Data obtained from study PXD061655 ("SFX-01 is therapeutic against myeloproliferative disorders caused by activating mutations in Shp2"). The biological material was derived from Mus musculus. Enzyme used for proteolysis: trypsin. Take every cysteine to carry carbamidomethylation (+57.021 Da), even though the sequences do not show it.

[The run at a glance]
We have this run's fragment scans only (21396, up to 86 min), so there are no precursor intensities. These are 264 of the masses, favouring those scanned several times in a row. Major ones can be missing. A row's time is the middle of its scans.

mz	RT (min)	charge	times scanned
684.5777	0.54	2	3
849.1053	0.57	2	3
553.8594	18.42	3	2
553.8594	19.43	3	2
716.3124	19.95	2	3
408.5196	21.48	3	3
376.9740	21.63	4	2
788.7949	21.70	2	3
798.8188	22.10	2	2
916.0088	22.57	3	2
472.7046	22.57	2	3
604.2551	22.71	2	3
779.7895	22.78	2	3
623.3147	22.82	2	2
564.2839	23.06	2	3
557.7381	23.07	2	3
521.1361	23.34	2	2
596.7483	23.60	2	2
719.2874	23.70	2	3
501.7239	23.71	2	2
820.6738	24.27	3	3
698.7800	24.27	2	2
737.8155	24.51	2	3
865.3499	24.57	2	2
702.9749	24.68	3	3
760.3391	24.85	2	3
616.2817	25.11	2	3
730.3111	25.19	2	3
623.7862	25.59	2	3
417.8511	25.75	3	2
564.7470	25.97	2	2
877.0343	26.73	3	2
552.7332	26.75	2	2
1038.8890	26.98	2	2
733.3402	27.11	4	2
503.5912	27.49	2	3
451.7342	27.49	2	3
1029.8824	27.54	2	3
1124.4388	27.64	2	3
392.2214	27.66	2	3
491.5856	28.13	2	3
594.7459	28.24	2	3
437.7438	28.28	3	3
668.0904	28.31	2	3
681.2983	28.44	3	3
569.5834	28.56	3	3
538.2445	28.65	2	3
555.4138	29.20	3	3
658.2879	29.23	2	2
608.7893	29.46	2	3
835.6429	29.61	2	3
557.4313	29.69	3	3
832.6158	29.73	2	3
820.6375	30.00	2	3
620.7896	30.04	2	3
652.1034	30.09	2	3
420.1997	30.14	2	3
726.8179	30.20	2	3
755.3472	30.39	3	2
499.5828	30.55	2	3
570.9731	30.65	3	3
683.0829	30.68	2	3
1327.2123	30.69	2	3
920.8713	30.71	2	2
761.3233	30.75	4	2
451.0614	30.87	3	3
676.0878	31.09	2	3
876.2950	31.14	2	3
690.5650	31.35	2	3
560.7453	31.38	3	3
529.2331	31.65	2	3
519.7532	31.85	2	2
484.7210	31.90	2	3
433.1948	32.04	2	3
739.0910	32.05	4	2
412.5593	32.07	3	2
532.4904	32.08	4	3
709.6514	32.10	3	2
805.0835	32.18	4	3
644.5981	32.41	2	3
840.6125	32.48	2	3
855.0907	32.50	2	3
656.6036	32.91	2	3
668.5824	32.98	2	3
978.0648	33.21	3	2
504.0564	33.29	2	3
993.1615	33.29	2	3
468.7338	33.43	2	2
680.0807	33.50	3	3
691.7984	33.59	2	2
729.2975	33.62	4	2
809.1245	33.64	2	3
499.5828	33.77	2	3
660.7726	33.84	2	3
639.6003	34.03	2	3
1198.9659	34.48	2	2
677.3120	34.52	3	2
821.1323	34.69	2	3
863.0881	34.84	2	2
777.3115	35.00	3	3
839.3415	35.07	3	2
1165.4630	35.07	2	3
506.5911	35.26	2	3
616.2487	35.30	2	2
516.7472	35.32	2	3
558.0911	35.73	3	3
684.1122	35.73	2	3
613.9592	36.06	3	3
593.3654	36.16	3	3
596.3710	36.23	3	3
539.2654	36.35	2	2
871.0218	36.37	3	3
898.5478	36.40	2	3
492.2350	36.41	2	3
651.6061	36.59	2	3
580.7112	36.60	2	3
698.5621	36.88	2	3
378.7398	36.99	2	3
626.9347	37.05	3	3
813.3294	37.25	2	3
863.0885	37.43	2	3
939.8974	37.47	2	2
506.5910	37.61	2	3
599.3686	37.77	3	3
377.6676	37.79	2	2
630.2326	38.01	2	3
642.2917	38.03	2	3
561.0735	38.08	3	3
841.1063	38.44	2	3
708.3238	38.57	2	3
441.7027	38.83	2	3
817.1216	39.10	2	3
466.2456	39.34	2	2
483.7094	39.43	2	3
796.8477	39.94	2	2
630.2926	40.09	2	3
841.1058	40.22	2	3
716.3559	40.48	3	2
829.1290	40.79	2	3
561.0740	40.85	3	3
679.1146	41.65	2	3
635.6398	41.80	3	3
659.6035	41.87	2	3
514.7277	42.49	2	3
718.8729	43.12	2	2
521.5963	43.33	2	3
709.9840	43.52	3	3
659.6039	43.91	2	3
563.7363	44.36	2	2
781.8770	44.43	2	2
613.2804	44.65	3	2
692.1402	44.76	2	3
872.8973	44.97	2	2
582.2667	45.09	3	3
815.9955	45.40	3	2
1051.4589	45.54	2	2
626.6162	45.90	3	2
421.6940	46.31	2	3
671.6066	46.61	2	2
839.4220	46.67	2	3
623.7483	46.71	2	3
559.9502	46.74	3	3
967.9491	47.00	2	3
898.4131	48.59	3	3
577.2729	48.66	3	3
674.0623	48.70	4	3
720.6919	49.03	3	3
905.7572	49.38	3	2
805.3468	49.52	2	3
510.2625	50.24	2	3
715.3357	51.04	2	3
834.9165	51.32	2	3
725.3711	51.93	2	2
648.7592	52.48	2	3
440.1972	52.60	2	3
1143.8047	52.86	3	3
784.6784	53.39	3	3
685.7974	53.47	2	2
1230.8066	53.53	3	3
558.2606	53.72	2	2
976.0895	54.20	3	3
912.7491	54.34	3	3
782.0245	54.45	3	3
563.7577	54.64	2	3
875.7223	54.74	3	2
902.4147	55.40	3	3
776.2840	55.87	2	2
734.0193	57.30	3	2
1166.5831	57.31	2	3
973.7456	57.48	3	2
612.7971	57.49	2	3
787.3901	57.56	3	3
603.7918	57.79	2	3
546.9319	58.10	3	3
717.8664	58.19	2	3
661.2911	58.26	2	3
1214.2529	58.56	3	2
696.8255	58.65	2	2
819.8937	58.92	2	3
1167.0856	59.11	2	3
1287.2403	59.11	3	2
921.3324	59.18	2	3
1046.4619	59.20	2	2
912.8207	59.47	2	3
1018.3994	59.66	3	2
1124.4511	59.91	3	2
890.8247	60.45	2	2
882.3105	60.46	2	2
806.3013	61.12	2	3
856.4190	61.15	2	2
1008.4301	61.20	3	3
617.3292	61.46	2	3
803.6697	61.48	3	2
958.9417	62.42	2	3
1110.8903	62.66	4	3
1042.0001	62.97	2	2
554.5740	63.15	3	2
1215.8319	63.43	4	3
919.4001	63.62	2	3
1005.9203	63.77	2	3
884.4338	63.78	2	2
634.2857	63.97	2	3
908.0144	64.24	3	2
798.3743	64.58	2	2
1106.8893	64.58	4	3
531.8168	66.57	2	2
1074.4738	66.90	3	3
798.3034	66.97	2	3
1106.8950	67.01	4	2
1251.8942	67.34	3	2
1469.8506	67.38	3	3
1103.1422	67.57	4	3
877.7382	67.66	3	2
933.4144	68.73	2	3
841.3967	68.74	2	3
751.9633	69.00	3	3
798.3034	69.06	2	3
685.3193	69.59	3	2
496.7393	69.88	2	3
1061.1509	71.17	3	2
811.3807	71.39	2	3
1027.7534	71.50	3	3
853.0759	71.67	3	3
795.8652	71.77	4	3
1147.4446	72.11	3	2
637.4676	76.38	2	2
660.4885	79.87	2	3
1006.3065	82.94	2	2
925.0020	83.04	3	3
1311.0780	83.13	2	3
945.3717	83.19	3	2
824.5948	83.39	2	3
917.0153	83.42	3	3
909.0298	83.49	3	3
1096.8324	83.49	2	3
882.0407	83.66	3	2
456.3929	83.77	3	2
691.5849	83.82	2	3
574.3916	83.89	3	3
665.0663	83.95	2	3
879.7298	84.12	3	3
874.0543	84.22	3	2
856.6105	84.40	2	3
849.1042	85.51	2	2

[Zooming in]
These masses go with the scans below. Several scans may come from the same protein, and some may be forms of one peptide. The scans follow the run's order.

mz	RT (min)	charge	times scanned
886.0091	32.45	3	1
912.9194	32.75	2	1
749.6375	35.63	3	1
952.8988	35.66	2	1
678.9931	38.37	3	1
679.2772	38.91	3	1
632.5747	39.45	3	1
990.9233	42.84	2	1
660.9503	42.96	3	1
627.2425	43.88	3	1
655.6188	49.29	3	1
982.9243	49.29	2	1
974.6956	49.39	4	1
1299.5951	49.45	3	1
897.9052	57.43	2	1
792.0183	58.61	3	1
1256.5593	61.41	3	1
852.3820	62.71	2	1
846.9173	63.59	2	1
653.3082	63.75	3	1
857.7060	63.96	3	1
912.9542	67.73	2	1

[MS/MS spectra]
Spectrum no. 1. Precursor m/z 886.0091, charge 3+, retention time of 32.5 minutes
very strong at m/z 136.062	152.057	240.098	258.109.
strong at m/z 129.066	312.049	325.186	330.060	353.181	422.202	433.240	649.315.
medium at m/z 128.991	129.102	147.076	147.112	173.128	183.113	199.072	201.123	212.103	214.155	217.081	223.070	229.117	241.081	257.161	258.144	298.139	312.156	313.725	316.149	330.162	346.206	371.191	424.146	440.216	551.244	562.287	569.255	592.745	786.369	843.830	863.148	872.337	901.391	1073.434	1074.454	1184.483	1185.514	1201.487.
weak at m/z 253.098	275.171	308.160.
Fragment ions: 147.112 -> y1+ +K, 275.171 -> y2+ +Q, 346.206 -> y3+ +A, 433.240 -> y4+ +S, 562.287 -> y5+ +E, 649.315 -> y6+ +S, 786.369 -> y7+ +H, 901.391 -> y8+ +D, 1073.434 -> y10+ +GD, 1201.487 -> y11+ +Q, 258.109 -> b2+ +EQ, 371.191 -> b3+ +L, 129.102 -> y1-H2O+, 257.161 -> y2-H2O+, 258.144 -> y2-NH3+, 1184.483 -> y11-NH3+, 592.745 -> y11-NH3++, 843.830 -> y16-H3PO4++, 872.337 -> y17-H3PO4++, 240.098 -> b2-H2O+, 241.081 -> b2-NH3+, 353.181 -> b3-H2O+, 440.216 -> b4-H2O+, 569.255 -> b5-H2O+, 173.128 -> internal LS-CO, 183.113 -> internal LS-H2O, 199.072 -> internal SE-H2O, 201.123 -> internal LS, 217.081 -> internal SE, 229.117 -> internal EV, 298.139 -> internal SEV-H2O, 316.149 -> internal SEV
Proposed sequence: EQLSEVEGS[Phospho]GEDDQGDDHSESAQK
Match confidence: near certain
Other possibilities: none
Source protein: Ubiquitin carboxyl-terminal hydrolase 4 (Usp4, P35123)

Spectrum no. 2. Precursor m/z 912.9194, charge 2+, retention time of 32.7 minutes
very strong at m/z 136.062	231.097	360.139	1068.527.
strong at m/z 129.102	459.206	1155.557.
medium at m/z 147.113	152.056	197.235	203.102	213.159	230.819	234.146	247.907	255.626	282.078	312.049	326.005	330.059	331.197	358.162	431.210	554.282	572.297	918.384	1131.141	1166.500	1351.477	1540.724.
Fragment ions: 147.113 -> y1+ +K, 234.146 -> y2+ +S, 331.197 -> y3+ +P, 1166.500 -> y11+, 231.097 -> b2+ +TE, 360.139 -> b3+ +E, 459.206 -> b4+ +V, 572.297 -> b5+ +L, 129.102 -> y1-H2O+, 1068.527 -> y11-H3PO4+, 1155.557 -> y12-H3PO4+, 554.282 -> b5-H2O+, 203.102 -> a2+, 431.210 -> a4+, 213.159 -> internal VL, 358.162 -> internal EEV
Proposed sequence: TEEVLSPDGSPSKS[Phospho]PSK
Match confidence: toss-up
Other possibilities: TEEVLSPDGSPS[Phospho]KSPSK [long shot]; TEEVLSPDGS[Phospho]PSKSPSK [long shot]
Source protein: Gamma-adducin (Add3, Q9QYB5)

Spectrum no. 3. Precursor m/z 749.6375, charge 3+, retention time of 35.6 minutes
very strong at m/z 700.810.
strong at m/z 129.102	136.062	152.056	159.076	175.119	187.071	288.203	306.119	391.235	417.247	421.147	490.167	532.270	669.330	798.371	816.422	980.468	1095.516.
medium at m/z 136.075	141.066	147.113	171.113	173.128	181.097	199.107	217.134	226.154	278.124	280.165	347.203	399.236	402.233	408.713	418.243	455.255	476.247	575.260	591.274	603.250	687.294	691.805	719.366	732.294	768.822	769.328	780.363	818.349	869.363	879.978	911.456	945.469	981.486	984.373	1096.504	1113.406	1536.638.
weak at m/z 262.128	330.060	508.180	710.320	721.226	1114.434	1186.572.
Fragment ions: 175.119 -> y1+ +R, 347.203 -> y3+ +TA, 476.247 -> y4+ +E, 591.274 -> y5+ +D, 719.366 -> y6+ +K, 816.422 -> y7+ +P, 408.713 -> y7++, 945.469 -> y8+ +E, 187.071 -> b2+ +GE, 687.294 -> y12-H3PO4++, 1536.638 -> y13-H3PO4+, 768.822 -> y13-H3PO4++, 159.076 -> a2+, 136.075 -> immonium Y, 769.328 -> y13-H3PO4++ M+1
Proposed sequence: GEEPTVYS[Phospho]DDEEPKDETAR
Match confidence: near certain
Other possibilities: none
Source protein: Membrane-associated progesterone receptor component 1 (Pgrmc1, O55022)

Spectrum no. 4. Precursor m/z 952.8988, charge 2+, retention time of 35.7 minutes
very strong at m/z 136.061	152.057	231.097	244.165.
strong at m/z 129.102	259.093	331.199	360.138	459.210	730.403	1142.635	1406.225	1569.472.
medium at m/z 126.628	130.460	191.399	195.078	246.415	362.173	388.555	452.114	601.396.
Fragment ions: 331.199 -> y3+ +PSK, 730.403 -> y7+, 231.097 -> b2+ +TE, 360.138 -> b3+ +E, 459.210 -> b4+ +V, 129.102 -> y1-H2O+
Proposed sequence: TEEVLS[Phospho]PDGS[Phospho]PSKSPSK
Match confidence: likely
Other possibilities: TEEVLSPDGS[Phospho]PSKS[Phospho]PSK [long shot]; TEEVLSPDGSPS[Phospho]KS[Phospho]PSK [long shot]
Source protein: Gamma-adducin (Add3, Q9QYB5), if the peptide is right

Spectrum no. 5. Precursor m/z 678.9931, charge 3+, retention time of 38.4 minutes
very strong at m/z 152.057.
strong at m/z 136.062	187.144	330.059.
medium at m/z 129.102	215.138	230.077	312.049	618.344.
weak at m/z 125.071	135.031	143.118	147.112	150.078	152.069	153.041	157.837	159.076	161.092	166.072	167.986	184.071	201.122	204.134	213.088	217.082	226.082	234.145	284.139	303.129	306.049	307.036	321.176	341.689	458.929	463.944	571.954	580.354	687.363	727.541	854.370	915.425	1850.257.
Fragment ions: 147.112 -> y1+ +K, 234.145 -> y2+ +S, 321.176 -> y3+ +S, 161.092 -> y3++, 618.344 -> y6+ +PSL, 215.138 -> b2+ +TL, 129.102 -> y1-H2O+, 687.363 -> y7-H3PO4+, 187.144 -> a2+, 303.129 -> internal SSQ
Proposed sequence: TLLSETSSQSSKS[Phospho]PSLSSK at M+1
Match confidence: toss-up
Other possibilities: TLLS[Phospho]ETSSQSSKSPSLSSK at M+1 [long shot]; TLLSETSSQSS[Phospho]KSPSLSSK at M+1 [long shot]; TLLSETSSQS[Phospho]SKSPSLSSK at M+1 [long shot]
Source protein: Ubiquitin carboxyl-terminal hydrolase 24 (Usp24, B1AY13), if the peptide is right

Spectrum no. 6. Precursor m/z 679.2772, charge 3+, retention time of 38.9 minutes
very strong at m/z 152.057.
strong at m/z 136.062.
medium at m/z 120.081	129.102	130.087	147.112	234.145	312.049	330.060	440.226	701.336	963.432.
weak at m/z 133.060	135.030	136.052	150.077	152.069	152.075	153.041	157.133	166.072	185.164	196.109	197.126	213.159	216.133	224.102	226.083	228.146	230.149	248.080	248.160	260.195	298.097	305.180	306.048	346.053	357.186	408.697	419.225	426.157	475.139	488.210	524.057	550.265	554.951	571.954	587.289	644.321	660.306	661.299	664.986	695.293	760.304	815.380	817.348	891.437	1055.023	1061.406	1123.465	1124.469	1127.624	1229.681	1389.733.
Fragment ions: 147.112 -> y1+ +K, 234.145 -> y2+ +S, 305.180 -> y3+ +A, 419.225 -> y4+ +N, 550.265 -> y5+ +M, 815.380 -> y7+ +HQ, 488.210 -> y8++ +C, 228.146 -> b2+ +RA, 357.186 -> b3+ +E, 1061.406 -> b9+, 129.102 -> y1-H2O+, 130.087 -> y1-NH3+, 216.133 -> y2-H2O+, 660.306 -> y6-H2O+, 661.299 -> y6-NH3+, 440.226 -> b4-H3PO4+, 587.289 -> b5-H3PO4+, 701.336 -> b7-H3PO4+, 963.432 -> b9-H3PO4+, 1123.465 -> b10-H3PO4+, 426.157 -> internal CHQ, 120.081 -> immonium F, 1124.469 -> b10-H3PO4+ M+1
Proposed sequence: RAET[Phospho]FGGFDCHQMNASK
Match confidence: near certain
Other possibilities: none
Source protein: A-kinase anchor protein 13 (Akap13, E9Q394)

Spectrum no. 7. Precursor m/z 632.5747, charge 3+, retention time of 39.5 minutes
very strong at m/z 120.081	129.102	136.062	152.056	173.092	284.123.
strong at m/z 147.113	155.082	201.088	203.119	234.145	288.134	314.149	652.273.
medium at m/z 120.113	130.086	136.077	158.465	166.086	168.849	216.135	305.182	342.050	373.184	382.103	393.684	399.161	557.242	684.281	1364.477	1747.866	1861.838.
Against scan 6, this peptide measures about 140.11 Da lighter. The peaks in common include scan 6's y1+, y2+ and y3+.
Fragment ions: 147.113 -> y1+ +K, 234.145 -> y2+ +S, 305.182 -> y3+ +A, 684.281 -> y12++, 201.088 -> b2+ +AE, 382.103 -> b3+ +T[Phospho], 129.102 -> y1-H2O+, 130.086 -> y1-NH3+, 216.135 -> y2-H2O+, 284.123 -> b3-H3PO4+, 173.092 -> a2+, 120.081 -> immonium F
Proposed sequence: AET[Phospho]FGGFDCHQM[Oxidation]NASK
Match confidence: very likely
Other possibilities: none
Source protein: A-kinase anchor protein 13 (Akap13, E9Q394)

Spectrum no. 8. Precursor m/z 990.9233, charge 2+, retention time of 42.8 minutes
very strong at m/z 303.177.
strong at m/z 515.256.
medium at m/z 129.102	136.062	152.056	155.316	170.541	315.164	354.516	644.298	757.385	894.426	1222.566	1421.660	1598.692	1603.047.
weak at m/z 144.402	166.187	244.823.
Fragment ions: 303.177 -> y2+ +QR, 515.256 -> y4+ +PD, 644.298 -> y5+ +E, 757.385 -> y6+ +L, 894.426 -> y7+ +H, 315.164 -> b3+ +NSL, 1421.660 -> y12-H3PO4+
Proposed sequence: NSLM[Oxidation]SLS[Phospho]EEHLEPDQR
Match confidence: toss-up
Other possibilities: NSLM[Oxidation]S[Phospho]LSEEHLEPDQR [toss-up]
Source protein: A-kinase anchor protein 13 (Akap13, E9Q394)

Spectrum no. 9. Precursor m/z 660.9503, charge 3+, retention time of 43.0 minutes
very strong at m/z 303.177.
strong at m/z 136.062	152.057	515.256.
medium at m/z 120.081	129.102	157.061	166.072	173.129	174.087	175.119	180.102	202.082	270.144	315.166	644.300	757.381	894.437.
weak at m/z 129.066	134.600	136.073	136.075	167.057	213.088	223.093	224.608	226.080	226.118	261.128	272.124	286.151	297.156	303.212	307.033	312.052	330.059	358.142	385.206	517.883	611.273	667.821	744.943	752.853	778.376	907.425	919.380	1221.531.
Fragment ions: 175.119 -> y1+ +R, 303.177 -> y2+ +Q, 515.256 -> y4+ +PD, 644.300 -> y5+ +E, 757.381 -> y6+ +L, 894.437 -> y7+ +H, 202.082 -> b2+ +NS, 315.166 -> b3+ +L, 286.151 -> y2-NH3+, 611.273 -> y10-H3PO4++, 667.821 -> y11-H3PO4++, 297.156 -> b3-H2O+, 174.087 -> a2+, 213.088 -> internal PD, 261.128 -> internal LM[Oxidation]
Proposed sequence: NSLM[Oxidation]SLS[Phospho]EEHLEPDQR
Match confidence: near certain
Other possibilities: none
Source protein: A-kinase anchor protein 13 (Akap13, E9Q394)

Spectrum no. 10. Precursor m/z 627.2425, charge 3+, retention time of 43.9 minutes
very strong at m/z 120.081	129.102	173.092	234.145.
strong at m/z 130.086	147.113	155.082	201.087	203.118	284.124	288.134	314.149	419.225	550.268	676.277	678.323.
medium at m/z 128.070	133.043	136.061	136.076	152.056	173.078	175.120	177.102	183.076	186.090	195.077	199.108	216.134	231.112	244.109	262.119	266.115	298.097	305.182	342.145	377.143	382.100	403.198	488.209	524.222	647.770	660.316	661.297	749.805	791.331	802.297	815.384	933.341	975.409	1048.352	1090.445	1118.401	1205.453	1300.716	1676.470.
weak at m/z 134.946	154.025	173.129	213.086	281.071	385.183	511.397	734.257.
Relative to scan 7, this peptide measures about 16.00 Da lighter. The peaks in common include scan 7's b2+, b3+, y1+, y2+ and y3+. Moved by the same mass, divided by the ion's charge: that scan's y12++ to 676.277.
Fragment ions: 147.113 -> y1+ +K, 234.145 -> y2+ +S, 305.182 -> y3+ +A, 419.225 -> y4+ +N, 550.268 -> y5+ +M, 678.323 -> y6+ +Q, 815.384 -> y7+ +H, 975.409 -> y8+ +C, 488.209 -> y8++, 1090.445 -> y9+ +D, 647.770 -> y11++ +GF, 676.277 -> y12++ +G, 749.805 -> y13++ +F, 201.087 -> b2+ +AE, 382.100 -> b3+ +T[Phospho], 129.102 -> y1-H2O+, 130.086 -> y1-NH3+, 216.134 -> y2-H2O+, 660.316 -> y6-H2O+, 661.297 -> y6-NH3+, 791.331 -> y14-H3PO4++, 183.076 -> b2-H2O+, 284.124 -> b3-H3PO4+, 173.092 -> a2+, 262.119 -> internal FGG, 298.097 -> internal CH, 377.143 -> internal GGFD, 120.081 -> immonium F, 133.043 -> immonium C(cam)
Proposed sequence: AET[Phospho]FGGFDCHQMNASK
Match confidence: near certain
Other possibilities: none
Source protein: A-kinase anchor protein 13 (Akap13, E9Q394)

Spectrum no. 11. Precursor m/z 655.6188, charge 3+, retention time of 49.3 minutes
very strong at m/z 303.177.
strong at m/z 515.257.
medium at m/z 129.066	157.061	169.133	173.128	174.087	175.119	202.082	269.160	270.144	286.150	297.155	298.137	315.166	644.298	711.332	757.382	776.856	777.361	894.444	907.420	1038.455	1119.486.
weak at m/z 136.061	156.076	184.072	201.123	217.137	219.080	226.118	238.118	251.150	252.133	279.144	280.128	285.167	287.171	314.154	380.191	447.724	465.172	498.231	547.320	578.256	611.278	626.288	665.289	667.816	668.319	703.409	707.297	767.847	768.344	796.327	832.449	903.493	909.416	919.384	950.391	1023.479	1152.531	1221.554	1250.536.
Relative to scan 9, the neutral mass is about 15.99 Da lighter. The peaks in common include that scan's b2+, b3+, y1+, y2+, y4+, y5+, y6+ and y7+.
Fragment ions: 175.119 -> y1+ +R, 303.177 -> y2+ +Q, 515.257 -> y4+ +PD, 644.298 -> y5+ +E, 757.382 -> y6+ +L, 894.444 -> y7+ +H, 447.724 -> y7++, 1023.479 -> y8+ +E, 1152.531 -> y9+ +E, 202.082 -> b2+ +NS, 315.166 -> b3+ +L, 285.167 -> y2-H2O+, 286.150 -> y2-NH3+, 498.231 -> y4-NH3+, 626.288 -> y5-H2O+, 1221.554 -> y10-H3PO4+, 611.278 -> y10-H3PO4++, 667.816 -> y11-H3PO4++, 711.332 -> y12-H3PO4++, 776.856 -> y13-H3PO4++, 184.072 -> b2-H2O+, 297.155 -> b3-H2O+, 298.137 -> b3-NH3+, 174.087 -> a2+, 287.171 -> a3+, 173.128 -> internal SL-CO, 201.123 -> internal SL, 219.080 -> internal MS, 251.150 -> internal HL, 380.191 -> internal EHL, 668.319 -> y11-H3PO4++ M+1, 777.361 -> y13-H3PO4++ M+1
Proposed sequence: NSLMSLS[Phospho]EEHLEPDQR
Match confidence: near certain
Other possibilities: none
Source protein: A-kinase anchor protein 13 (Akap13, E9Q394)

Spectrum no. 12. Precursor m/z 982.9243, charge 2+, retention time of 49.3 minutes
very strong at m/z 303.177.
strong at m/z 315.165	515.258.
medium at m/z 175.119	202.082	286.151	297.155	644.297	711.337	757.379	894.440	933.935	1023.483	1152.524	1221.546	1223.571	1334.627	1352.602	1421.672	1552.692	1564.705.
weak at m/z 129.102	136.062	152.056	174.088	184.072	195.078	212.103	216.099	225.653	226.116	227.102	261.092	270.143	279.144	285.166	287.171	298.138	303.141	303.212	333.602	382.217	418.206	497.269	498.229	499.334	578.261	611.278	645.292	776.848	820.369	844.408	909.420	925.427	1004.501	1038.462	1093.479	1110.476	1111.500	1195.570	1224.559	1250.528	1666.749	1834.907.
Same neutral mass as scan 11, at another charge and at about the same time. Shared peaks include that scan's y1+, y2+, y4+, y5+, y6+, y7+, y8+ and y9+.
Fragment ions: 175.119 -> y1+ +R, 303.177 -> y2+ +Q, 418.206 -> y3+ +D, 515.258 -> y4+ +P, 644.297 -> y5+ +E, 757.379 -> y6+ +L, 894.440 -> y7+ +H, 1023.483 -> y8+ +E, 1152.524 -> y9+ +E, 202.082 -> b2+ +NS, 315.165 -> b3+ +L, 285.166 -> y2-H2O+, 286.151 -> y2-NH3+, 498.229 -> y4-NH3+, 1221.546 -> y10-H3PO4+, 611.278 -> y10-H3PO4++, 1334.627 -> y11-H3PO4+, 1421.672 -> y12-H3PO4+, 711.337 -> y12-H3PO4++, 1552.692 -> y13-H3PO4+, 776.848 -> y13-H3PO4++, 184.072 -> b2-H2O+, 297.155 -> b3-H2O+, 298.138 -> b3-NH3+, 1110.476 -> b10-H3PO4+, 1223.571 -> b11-H3PO4+, 1352.602 -> b12-H3PO4+, 1564.705 -> b14-H3PO4+, 174.088 -> a2+, 287.171 -> a3+, 933.935 -> parent-H3PO4++, 227.102 -> internal EP
Proposed sequence: NSLMSLS[Phospho]EEHLEPDQR
Match confidence: near certain
Other possibilities: none
Source protein: A-kinase anchor protein 13 (Akap13, E9Q394)

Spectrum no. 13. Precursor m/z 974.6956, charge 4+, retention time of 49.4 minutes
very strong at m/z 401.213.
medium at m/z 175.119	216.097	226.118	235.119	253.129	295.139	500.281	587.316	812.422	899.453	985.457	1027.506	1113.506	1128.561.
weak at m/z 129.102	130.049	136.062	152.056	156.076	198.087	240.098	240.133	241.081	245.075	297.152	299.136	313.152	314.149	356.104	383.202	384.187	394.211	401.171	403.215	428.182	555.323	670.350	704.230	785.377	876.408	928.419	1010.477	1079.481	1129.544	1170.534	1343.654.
Fragment ions: 175.119 -> y1+ +R, 401.213 -> y3+ +PE, 500.281 -> y4+ +V, 587.316 -> y5+ +S, 812.422 -> y7+ +PQ, 899.453 -> y8+ +S, 1027.506 -> y9+ +Q, 1128.561 -> y10+ +T, 1343.654 -> y12+ +SQ, 555.323 -> b5+, 670.350 -> b6+ +D, 785.377 -> b7+ +D, 985.457 -> b9+ +AE, 1113.506 -> b10+ +Q, 1170.534 -> b11+ +G, 383.202 -> y3-H2O+, 384.187 -> y3-NH3+, 240.133 -> b2-NH3+, 198.087 -> internal SQ-H2O, 216.097 -> internal SQ, 226.118 -> internal PQ, 295.139 -> internal QSP-H2O, 313.152 -> internal QSP
Proposed sequence: KQQGLDDAEQGS[Phospho]LSDDAASVSQIQSQTQSPQSVPER at M+1
Match confidence: long shot
Other possibilities: KQQGLDDAEQGSLSDDAAS[Phospho]VSQIQSQTQSPQSVPER at M+1 [long shot]; KQQGLDDAEQGSLSDDAASVS[Phospho]QIQSQTQSPQSVPER at M+1 [long shot]; KQQGLDDAEQGSLS[Phospho]DDAASVSQIQSQTQSPQSVPER at M+1 [long shot]
Source protein: Gamma-adducin (Add3, Q9QYB5)

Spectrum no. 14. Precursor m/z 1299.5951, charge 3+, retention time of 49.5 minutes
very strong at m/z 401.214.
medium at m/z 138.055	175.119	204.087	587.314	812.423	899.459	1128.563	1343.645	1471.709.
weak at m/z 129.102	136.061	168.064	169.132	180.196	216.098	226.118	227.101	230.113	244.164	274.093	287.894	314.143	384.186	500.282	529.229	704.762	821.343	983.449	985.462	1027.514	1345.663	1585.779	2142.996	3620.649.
Fragment ions: 175.119 -> y1+ +R, 401.214 -> y3+ +PE, 500.282 -> y4+ +V, 587.314 -> y5+ +S, 812.423 -> y7+ +PQ, 899.459 -> y8+ +S, 1027.514 -> y9+ +Q, 1128.563 -> y10+ +T, 1343.645 -> y12+ +SQ, 1471.709 -> y13+ +Q, 985.462 -> b9+, 384.186 -> y3-NH3+, 216.098 -> internal QS, 226.118 -> internal PQ, 227.101 -> internal PE, 230.113 -> internal QT, 314.143 -> internal QQG
Proposed sequence: KQQGLDDAEQGSLSDDAASVS[Phospho]QIQSQTQSPQSVPER at M+2
Match confidence: long shot
Other possibilities: KQQGLDDAEQGSLSDDAAS[Phospho]VSQIQSQTQSPQSVPER at M+2 [long shot]; KQQGLDDAEQGSLS[Phospho]DDAASVSQIQSQTQSPQSVPER at M+2 [long shot]; KQQGLDDAEQGS[Phospho]LSDDAASVSQIQSQTQSPQSVPER at M+2 [long shot]
Source protein: Gamma-adducin (Add3, Q9QYB5)

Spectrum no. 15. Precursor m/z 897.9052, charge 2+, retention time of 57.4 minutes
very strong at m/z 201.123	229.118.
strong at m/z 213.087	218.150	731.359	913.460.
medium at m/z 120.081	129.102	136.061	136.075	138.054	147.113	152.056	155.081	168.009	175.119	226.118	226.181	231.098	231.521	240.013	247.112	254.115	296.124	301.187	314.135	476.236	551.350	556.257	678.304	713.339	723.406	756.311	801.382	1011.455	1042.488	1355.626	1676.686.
Fragment ions: 147.113 -> y1+ +K, 218.150 -> y2+ +A, 476.236 -> y4+ +EE, 731.359 -> y7+ +PGT, 229.118 -> b2+ +DL, 129.102 -> y1-H2O+, 913.460 -> y9-H3PO4+, 1355.626 -> y13-H3PO4+, 201.123 -> a2+, 155.081 -> internal PG, 213.087 -> internal PD, 231.098 -> internal TE, 296.124 -> internal PDT-H2O, 314.135 -> internal PDT
Proposed sequence: DLLPDTELS[Phospho]PGTEEAK
Match confidence: near certain
Other possibilities: none
Source protein: Fanconi anemia group J protein homolog (Brip1, Q5SXJ3)

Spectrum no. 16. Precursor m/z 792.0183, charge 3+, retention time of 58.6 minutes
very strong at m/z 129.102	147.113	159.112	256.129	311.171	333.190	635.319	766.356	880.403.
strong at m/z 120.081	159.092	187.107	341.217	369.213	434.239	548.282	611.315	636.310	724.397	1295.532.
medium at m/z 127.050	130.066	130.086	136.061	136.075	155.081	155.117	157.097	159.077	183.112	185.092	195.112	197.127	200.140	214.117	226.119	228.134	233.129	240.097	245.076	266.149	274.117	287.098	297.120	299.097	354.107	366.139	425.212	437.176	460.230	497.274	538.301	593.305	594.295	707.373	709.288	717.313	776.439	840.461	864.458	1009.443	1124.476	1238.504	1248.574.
Fragment ions: 147.113 -> y1+ +K, 333.190 -> y2+ +W, 434.239 -> y3+ +T, 548.282 -> y4+ +N, 635.319 -> y5+ +S, 766.356 -> y6+ +M, 880.403 -> y7+ +N, 1009.443 -> y8+ +E, 1124.476 -> y9+ +D, 1238.504 -> y10+ +N, 1295.532 -> y11+ +G, 187.107 -> b2+ +SV, 354.107 -> b3+ +S[Phospho], 709.288 -> b6+ +IQN, 129.102 -> y1-H2O+, 130.086 -> y1-NH3+, 717.313 -> y13-H2O++, 256.129 -> b3-H3PO4+, 369.213 -> b4-H3PO4+, 497.274 -> b5-H3PO4+, 611.315 -> b6-H3PO4+, 724.397 -> b7-H3PO4+, 159.112 -> a2+, 157.097 -> internal GV, 159.077 -> internal TG, 200.140 -> internal NI-CO, 214.117 -> internal GVG, 228.134 -> internal NI, 245.076 -> internal DE, 287.098 -> internal GND, 159.092 -> immonium W
Proposed sequence: SVS[Phospho]IQNITGVGNDENMSNTWK
Match confidence: very likely
Other possibilities: none
Source protein: A-kinase anchor protein 13 (Akap13, E9Q394)

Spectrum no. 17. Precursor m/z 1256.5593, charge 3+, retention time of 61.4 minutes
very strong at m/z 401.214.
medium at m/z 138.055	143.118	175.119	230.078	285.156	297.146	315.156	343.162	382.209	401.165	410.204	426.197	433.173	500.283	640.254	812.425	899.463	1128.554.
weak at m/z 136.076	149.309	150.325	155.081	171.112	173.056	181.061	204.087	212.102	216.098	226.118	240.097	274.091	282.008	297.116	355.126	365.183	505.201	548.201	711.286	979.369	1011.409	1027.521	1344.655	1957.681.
Fragment ions: 175.119 -> y1+ +R, 401.214 -> y3+ +PE, 500.283 -> y4+ +V, 812.425 -> y7+ +PQS, 899.463 -> y8+ +S, 1027.521 -> y9+ +Q, 1128.554 -> y10+ +T, 285.156 -> y5-H2O++, 240.097 -> b2-NH3+, 297.116 -> b3-NH3+, 410.204 -> b4-NH3+, 640.254 -> b6-NH3+, 143.118 -> internal GL-CO, 171.112 -> internal GL, 216.098 -> internal SQ, 226.118 -> internal PQ, 401.165 -> internal GLDD
Proposed sequence: QQGLDDAEQGSLSDDAASVSQIQS[Phospho]QTQSPQSVPER at M+1
Match confidence: long shot
Other possibilities: QQGLDDAEQGSLSDDAASVS[Phospho]QIQSQTQSPQSVPER at M+1 [long shot]; QQGLDDAEQGSLSDDAAS[Phospho]VSQIQSQTQSPQSVPER at M+1 [long shot]; QQGLDDAEQGS[Phospho]LSDDAASVSQIQSQTQSPQSVPER at M+1 [long shot]
Source protein: Gamma-adducin (Add3, Q9QYB5), if the peptide is right

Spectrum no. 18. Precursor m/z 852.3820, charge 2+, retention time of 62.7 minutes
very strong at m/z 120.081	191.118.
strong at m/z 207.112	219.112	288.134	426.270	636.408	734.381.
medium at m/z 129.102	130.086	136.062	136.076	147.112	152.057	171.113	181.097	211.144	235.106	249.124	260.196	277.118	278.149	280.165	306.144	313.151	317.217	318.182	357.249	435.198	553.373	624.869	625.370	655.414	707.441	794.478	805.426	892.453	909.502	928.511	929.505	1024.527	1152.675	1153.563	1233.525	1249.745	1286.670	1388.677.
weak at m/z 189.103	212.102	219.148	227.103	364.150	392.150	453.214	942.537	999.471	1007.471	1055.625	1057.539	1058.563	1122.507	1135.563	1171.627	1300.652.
Fragment ions: 147.112 -> y1+ +K, 260.196 -> y2+ +L, 357.249 -> y3+ +P, 734.381 -> y6+ +PLS[Phospho], 805.426 -> y7+ +A, 892.453 -> y8+ +S, 1007.471 -> y9+ +D, 1122.507 -> y10+ +D, 219.112 -> b2+ +AF, 306.144 -> b3+ +S, 453.214 -> b4+ +F, 129.102 -> y1-H2O+, 130.086 -> y1-NH3+, 426.270 -> y4-H3PO4+, 636.408 -> y6-H3PO4+, 707.441 -> y7-H3PO4+, 794.478 -> y8-H3PO4+, 909.502 -> y9-H3PO4+, 1024.527 -> y10-H3PO4+, 1153.563 -> y11-H3PO4+, 288.134 -> b3-H2O+, 435.198 -> b4-H2O+, 191.118 -> a2+, 278.149 -> a3+, 207.112 -> internal FS-CO, 211.144 -> internal PL, 235.106 -> internal FS, 249.124 -> internal FE-CO, 277.118 -> internal FE, 364.150 -> internal SFE, 120.081 -> immonium F
Proposed sequence: AFSFEDDSAPLS[Phospho]PLK
Match confidence: near certain
Other possibilities: none
Source protein: Gamma-adducin (Add3, Q9QYB5)

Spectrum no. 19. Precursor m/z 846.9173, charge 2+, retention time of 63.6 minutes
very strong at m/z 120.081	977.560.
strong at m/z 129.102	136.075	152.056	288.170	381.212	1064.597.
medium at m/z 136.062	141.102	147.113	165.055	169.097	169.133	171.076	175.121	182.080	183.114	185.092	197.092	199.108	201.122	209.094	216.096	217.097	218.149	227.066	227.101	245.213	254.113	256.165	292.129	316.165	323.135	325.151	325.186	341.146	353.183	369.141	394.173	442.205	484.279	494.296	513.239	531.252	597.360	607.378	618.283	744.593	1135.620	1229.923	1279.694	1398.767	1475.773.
Fragment ions: 147.113 -> y1+ +K, 218.149 -> y2+ +A, 381.212 -> y3+ +Y, 494.296 -> y4+ +L, 607.378 -> y5+ +L, 977.560 -> y9+, 1064.597 -> y10+ +S, 1279.694 -> y13+ +GSA, 129.102 -> y1-H2O+, 201.122 -> y2-NH3+, 217.097 -> b2-H3PO4+, 316.165 -> b3-H3PO4+, 531.252 -> b6-H3PO4+, 618.283 -> b7-H3PO4+, 185.092 -> internal SP, 216.096 -> internal GSA, 484.279 -> internal PSSVL, 597.360 -> internal PSSVLL, 120.081 -> immonium F, 136.075 -> immonium Y
Proposed sequence: FS[Phospho]VGSASPSSVLLYAK
Match confidence: very likely
Other possibilities: none
Source protein: Dihydroxyacetone phosphate acyltransferase (Gnpat, P98192)

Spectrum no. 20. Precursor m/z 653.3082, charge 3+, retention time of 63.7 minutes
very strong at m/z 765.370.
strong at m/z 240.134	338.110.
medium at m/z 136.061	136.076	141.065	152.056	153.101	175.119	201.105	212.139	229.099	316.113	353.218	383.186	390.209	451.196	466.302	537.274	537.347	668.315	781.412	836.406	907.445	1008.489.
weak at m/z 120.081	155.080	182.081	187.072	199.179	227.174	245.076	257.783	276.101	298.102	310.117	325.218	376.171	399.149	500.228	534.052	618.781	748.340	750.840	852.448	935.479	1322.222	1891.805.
Fragment ions: 175.119 -> y1+ +R, 390.209 -> y3+ +TN, 537.274 -> y4+ +F, 668.315 -> y5+ +M, 765.370 -> y6+ +P, 383.186 -> y6++, 836.406 -> y7+ +A, 907.445 -> y8+ +A, 1008.489 -> y9+ +T, 338.110 -> b3+ +S[Phospho]AV, 451.196 -> b4+ +L, 748.340 -> y6-NH3+, 141.065 -> b2-H3PO4+, 240.134 -> b3-H3PO4+, 353.218 -> b4-H3PO4+, 466.302 -> b5-H3PO4+, 781.412 -> b8-H3PO4+, 852.448 -> b9-H3PO4+, 310.117 -> a3+, 187.072 -> internal AD, 199.179 -> internal LL-CO, 201.105 -> internal PM-CO, 227.174 -> internal LL, 229.099 -> internal PM, 245.076 -> internal DE, 298.102 -> internal ADE-H2O, 316.113 -> internal ADE, 376.171 -> internal PMF, 120.081 -> immonium F
Proposed sequence: S[Phospho]AVLLADEATAAPMFTNR
Match confidence: near certain
Other possibilities: none
Source protein: A-kinase anchor protein 13 (Akap13, E9Q394)

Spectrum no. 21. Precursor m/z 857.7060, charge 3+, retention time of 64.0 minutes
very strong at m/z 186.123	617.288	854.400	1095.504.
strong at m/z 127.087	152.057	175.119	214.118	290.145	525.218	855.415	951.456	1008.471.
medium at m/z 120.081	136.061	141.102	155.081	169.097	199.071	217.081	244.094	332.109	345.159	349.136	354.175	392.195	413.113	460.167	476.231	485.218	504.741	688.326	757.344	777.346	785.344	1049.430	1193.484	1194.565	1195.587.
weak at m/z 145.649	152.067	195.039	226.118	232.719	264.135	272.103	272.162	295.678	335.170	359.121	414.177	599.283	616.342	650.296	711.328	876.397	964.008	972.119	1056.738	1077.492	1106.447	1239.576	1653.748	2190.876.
Fragment ions: 175.119 -> y1+ +R, 290.145 -> y2+ +D, 617.288 -> y5+ +PTE, 688.326 -> y6+ +A, 1049.430 -> y9+ +PPS[Phospho], 525.218 -> y9++, 1106.447 -> y10+ +G, 1193.484 -> y11+ +S, 214.118 -> b2+ +NV, 345.159 -> b3+ +M, 650.296 -> b6+ +SAF, 599.283 -> y5-H2O+, 757.344 -> y7-H3PO4+, 854.400 -> y8-H3PO4+, 951.456 -> y9-H3PO4+, 476.231 -> y9-H3PO4++, 1008.471 -> y10-H3PO4+, 504.741 -> y10-H3PO4++, 1095.504 -> y11-H3PO4+, 1194.565 -> y12-H3PO4+, 1653.748 -> y16-H3PO4+, 414.177 -> b4-H2O+, 485.218 -> b5-H2O+, 186.123 -> a2+, 127.087 -> internal GP-CO, 141.102 -> internal AP-CO, 155.081 -> internal GP, 169.097 -> internal AP, 199.071 -> internal TD-H2O, 217.081 -> internal TD, 244.094 -> internal DQ, 272.162 -> internal GLT, 332.109 -> internal TDD, 359.121 -> internal DDQ, 460.167 -> internal TDDQ, 120.081 -> immonium F
Proposed sequence: NVMSAFGLTDDQVSGPPS[Phospho]APTEDR
Match confidence: near certain
Other possibilities: none
Source protein: TFG protein (Tfg, Q9Z1A1)

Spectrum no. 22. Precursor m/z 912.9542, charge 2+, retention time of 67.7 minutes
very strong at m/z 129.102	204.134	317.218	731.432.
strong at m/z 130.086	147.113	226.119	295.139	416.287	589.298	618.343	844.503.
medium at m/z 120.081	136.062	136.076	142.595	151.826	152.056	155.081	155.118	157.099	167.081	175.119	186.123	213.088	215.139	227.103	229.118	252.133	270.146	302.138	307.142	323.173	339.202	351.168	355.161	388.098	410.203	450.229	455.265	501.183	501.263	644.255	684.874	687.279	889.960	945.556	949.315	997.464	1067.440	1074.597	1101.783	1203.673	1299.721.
Fragment ions: 147.113 -> y1+ +K, 204.134 -> y2+ +G, 317.218 -> y3+ +L, 416.287 -> y4+ +V, 618.343 -> y6+ +SD, 731.432 -> y7+ +I, 844.503 -> y8+ +I, 945.556 -> y9+ +T, 1074.597 -> y10+ +E, 1299.721 -> y12+ +PQ, 129.102 -> y1-H2O+, 130.086 -> y1-NH3+, 186.123 -> y2-H2O+, 684.874 -> y13-H3PO4++, 270.146 -> b3-H2O+, 215.139 -> internal TI, 226.119 -> internal PQ, 355.161 -> internal PQE
Proposed sequence: LSSAS[Phospho]PQETIISDVLGK
Match confidence: very likely
Other possibilities: none
Source protein: Centriolar coiled-coil protein of 110 kDa (Ccp110, Q7TSH4)

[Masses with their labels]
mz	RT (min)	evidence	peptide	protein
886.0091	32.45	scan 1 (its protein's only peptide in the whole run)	EQLSEVEGS[Phospho]GEDDQGDDHSESAQK	Usp4 (rests on one peptide)
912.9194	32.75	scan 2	TEEVLSPDGSPSKS[Phospho]PSK (site uncertain)	Add3
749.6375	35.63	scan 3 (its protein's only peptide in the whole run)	GEEPTVYS[Phospho]DDEEPKDETAR	Pgrmc1 (rests on one peptide)
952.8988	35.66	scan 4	TEEVLS[Phospho]PDGS[Phospho]PSKSPSK (uncertain)	Add3, if the peptide is right
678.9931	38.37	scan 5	TLLSETSSQSSKS[Phospho]PSLSSK at M+1 (uncertain)	Usp24, if the peptide is right
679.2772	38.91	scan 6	RAET[Phospho]FGGFDCHQMNASK	Akap13
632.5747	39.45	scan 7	AET[Phospho]FGGFDCHQM[Oxidation]NASK	Akap13
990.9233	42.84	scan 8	NSLM[Oxidation]SLS[Phospho]EEHLEPDQR (site uncertain)	Akap13
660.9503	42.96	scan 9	NSLM[Oxidation]SLS[Phospho]EEHLEPDQR	Akap13
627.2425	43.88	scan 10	AET[Phospho]FGGFDCHQMNASK	Akap13
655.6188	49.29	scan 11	NSLMSLS[Phospho]EEHLEPDQR	Akap13
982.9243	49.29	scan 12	NSLMSLS[Phospho]EEHLEPDQR	Akap13
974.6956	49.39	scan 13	KQQGLDDAEQGS[Phospho]LSDDAASVSQIQSQTQSPQSVPER at M+1 (site uncertain)	Add3
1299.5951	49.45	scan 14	KQQGLDDAEQGSLSDDAASVS[Phospho]QIQSQTQSPQSVPER at M+2 (site uncertain)	Add3
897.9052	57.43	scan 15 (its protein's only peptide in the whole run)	DLLPDTELS[Phospho]PGTEEAK	Brip1 (rests on one peptide)
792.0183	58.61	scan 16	SVS[Phospho]IQNITGVGNDENMSNTWK	Akap13
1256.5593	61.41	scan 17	QQGLDDAEQGSLSDDAASVSQIQS[Phospho]QTQSPQSVPER at M+1 (only a guess)	Add3, if the peptide is right
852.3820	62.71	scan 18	AFSFEDDSAPLS[Phospho]PLK	Add3
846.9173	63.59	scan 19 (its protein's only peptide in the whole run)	FS[Phospho]VGSASPSSVLLYAK	Gnpat (rests on one peptide)
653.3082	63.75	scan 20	S[Phospho]AVLLADEATAAPMFTNR	Akap13
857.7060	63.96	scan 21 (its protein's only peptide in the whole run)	NVMSAFGLTDDQVSGPPS[Phospho]APTEDR	Tfg (rests on one peptide)
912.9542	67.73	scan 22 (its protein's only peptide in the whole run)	LSSAS[Phospho]PQETIISDVLGK	Ccp110 (rests on one peptide)

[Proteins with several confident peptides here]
- Scans 2, 13, 14 and 18: 3 peptides of Gamma-adducin (Add3, Q9QYB5). These scans cover residues 412-426, 572-607 and 668-684 of its 706 residues. Scans 4 and 17 may belong here too.
- Scans 6, 7, 8, 9, 10, 11, 12, 16 and 20: 5 peptides of A-kinase anchor protein 13 (Akap13, E9Q394). These scans cover residues 1607-1622, 1839-1856, 1867-1887 and 2428-2444 of its 2776 residues.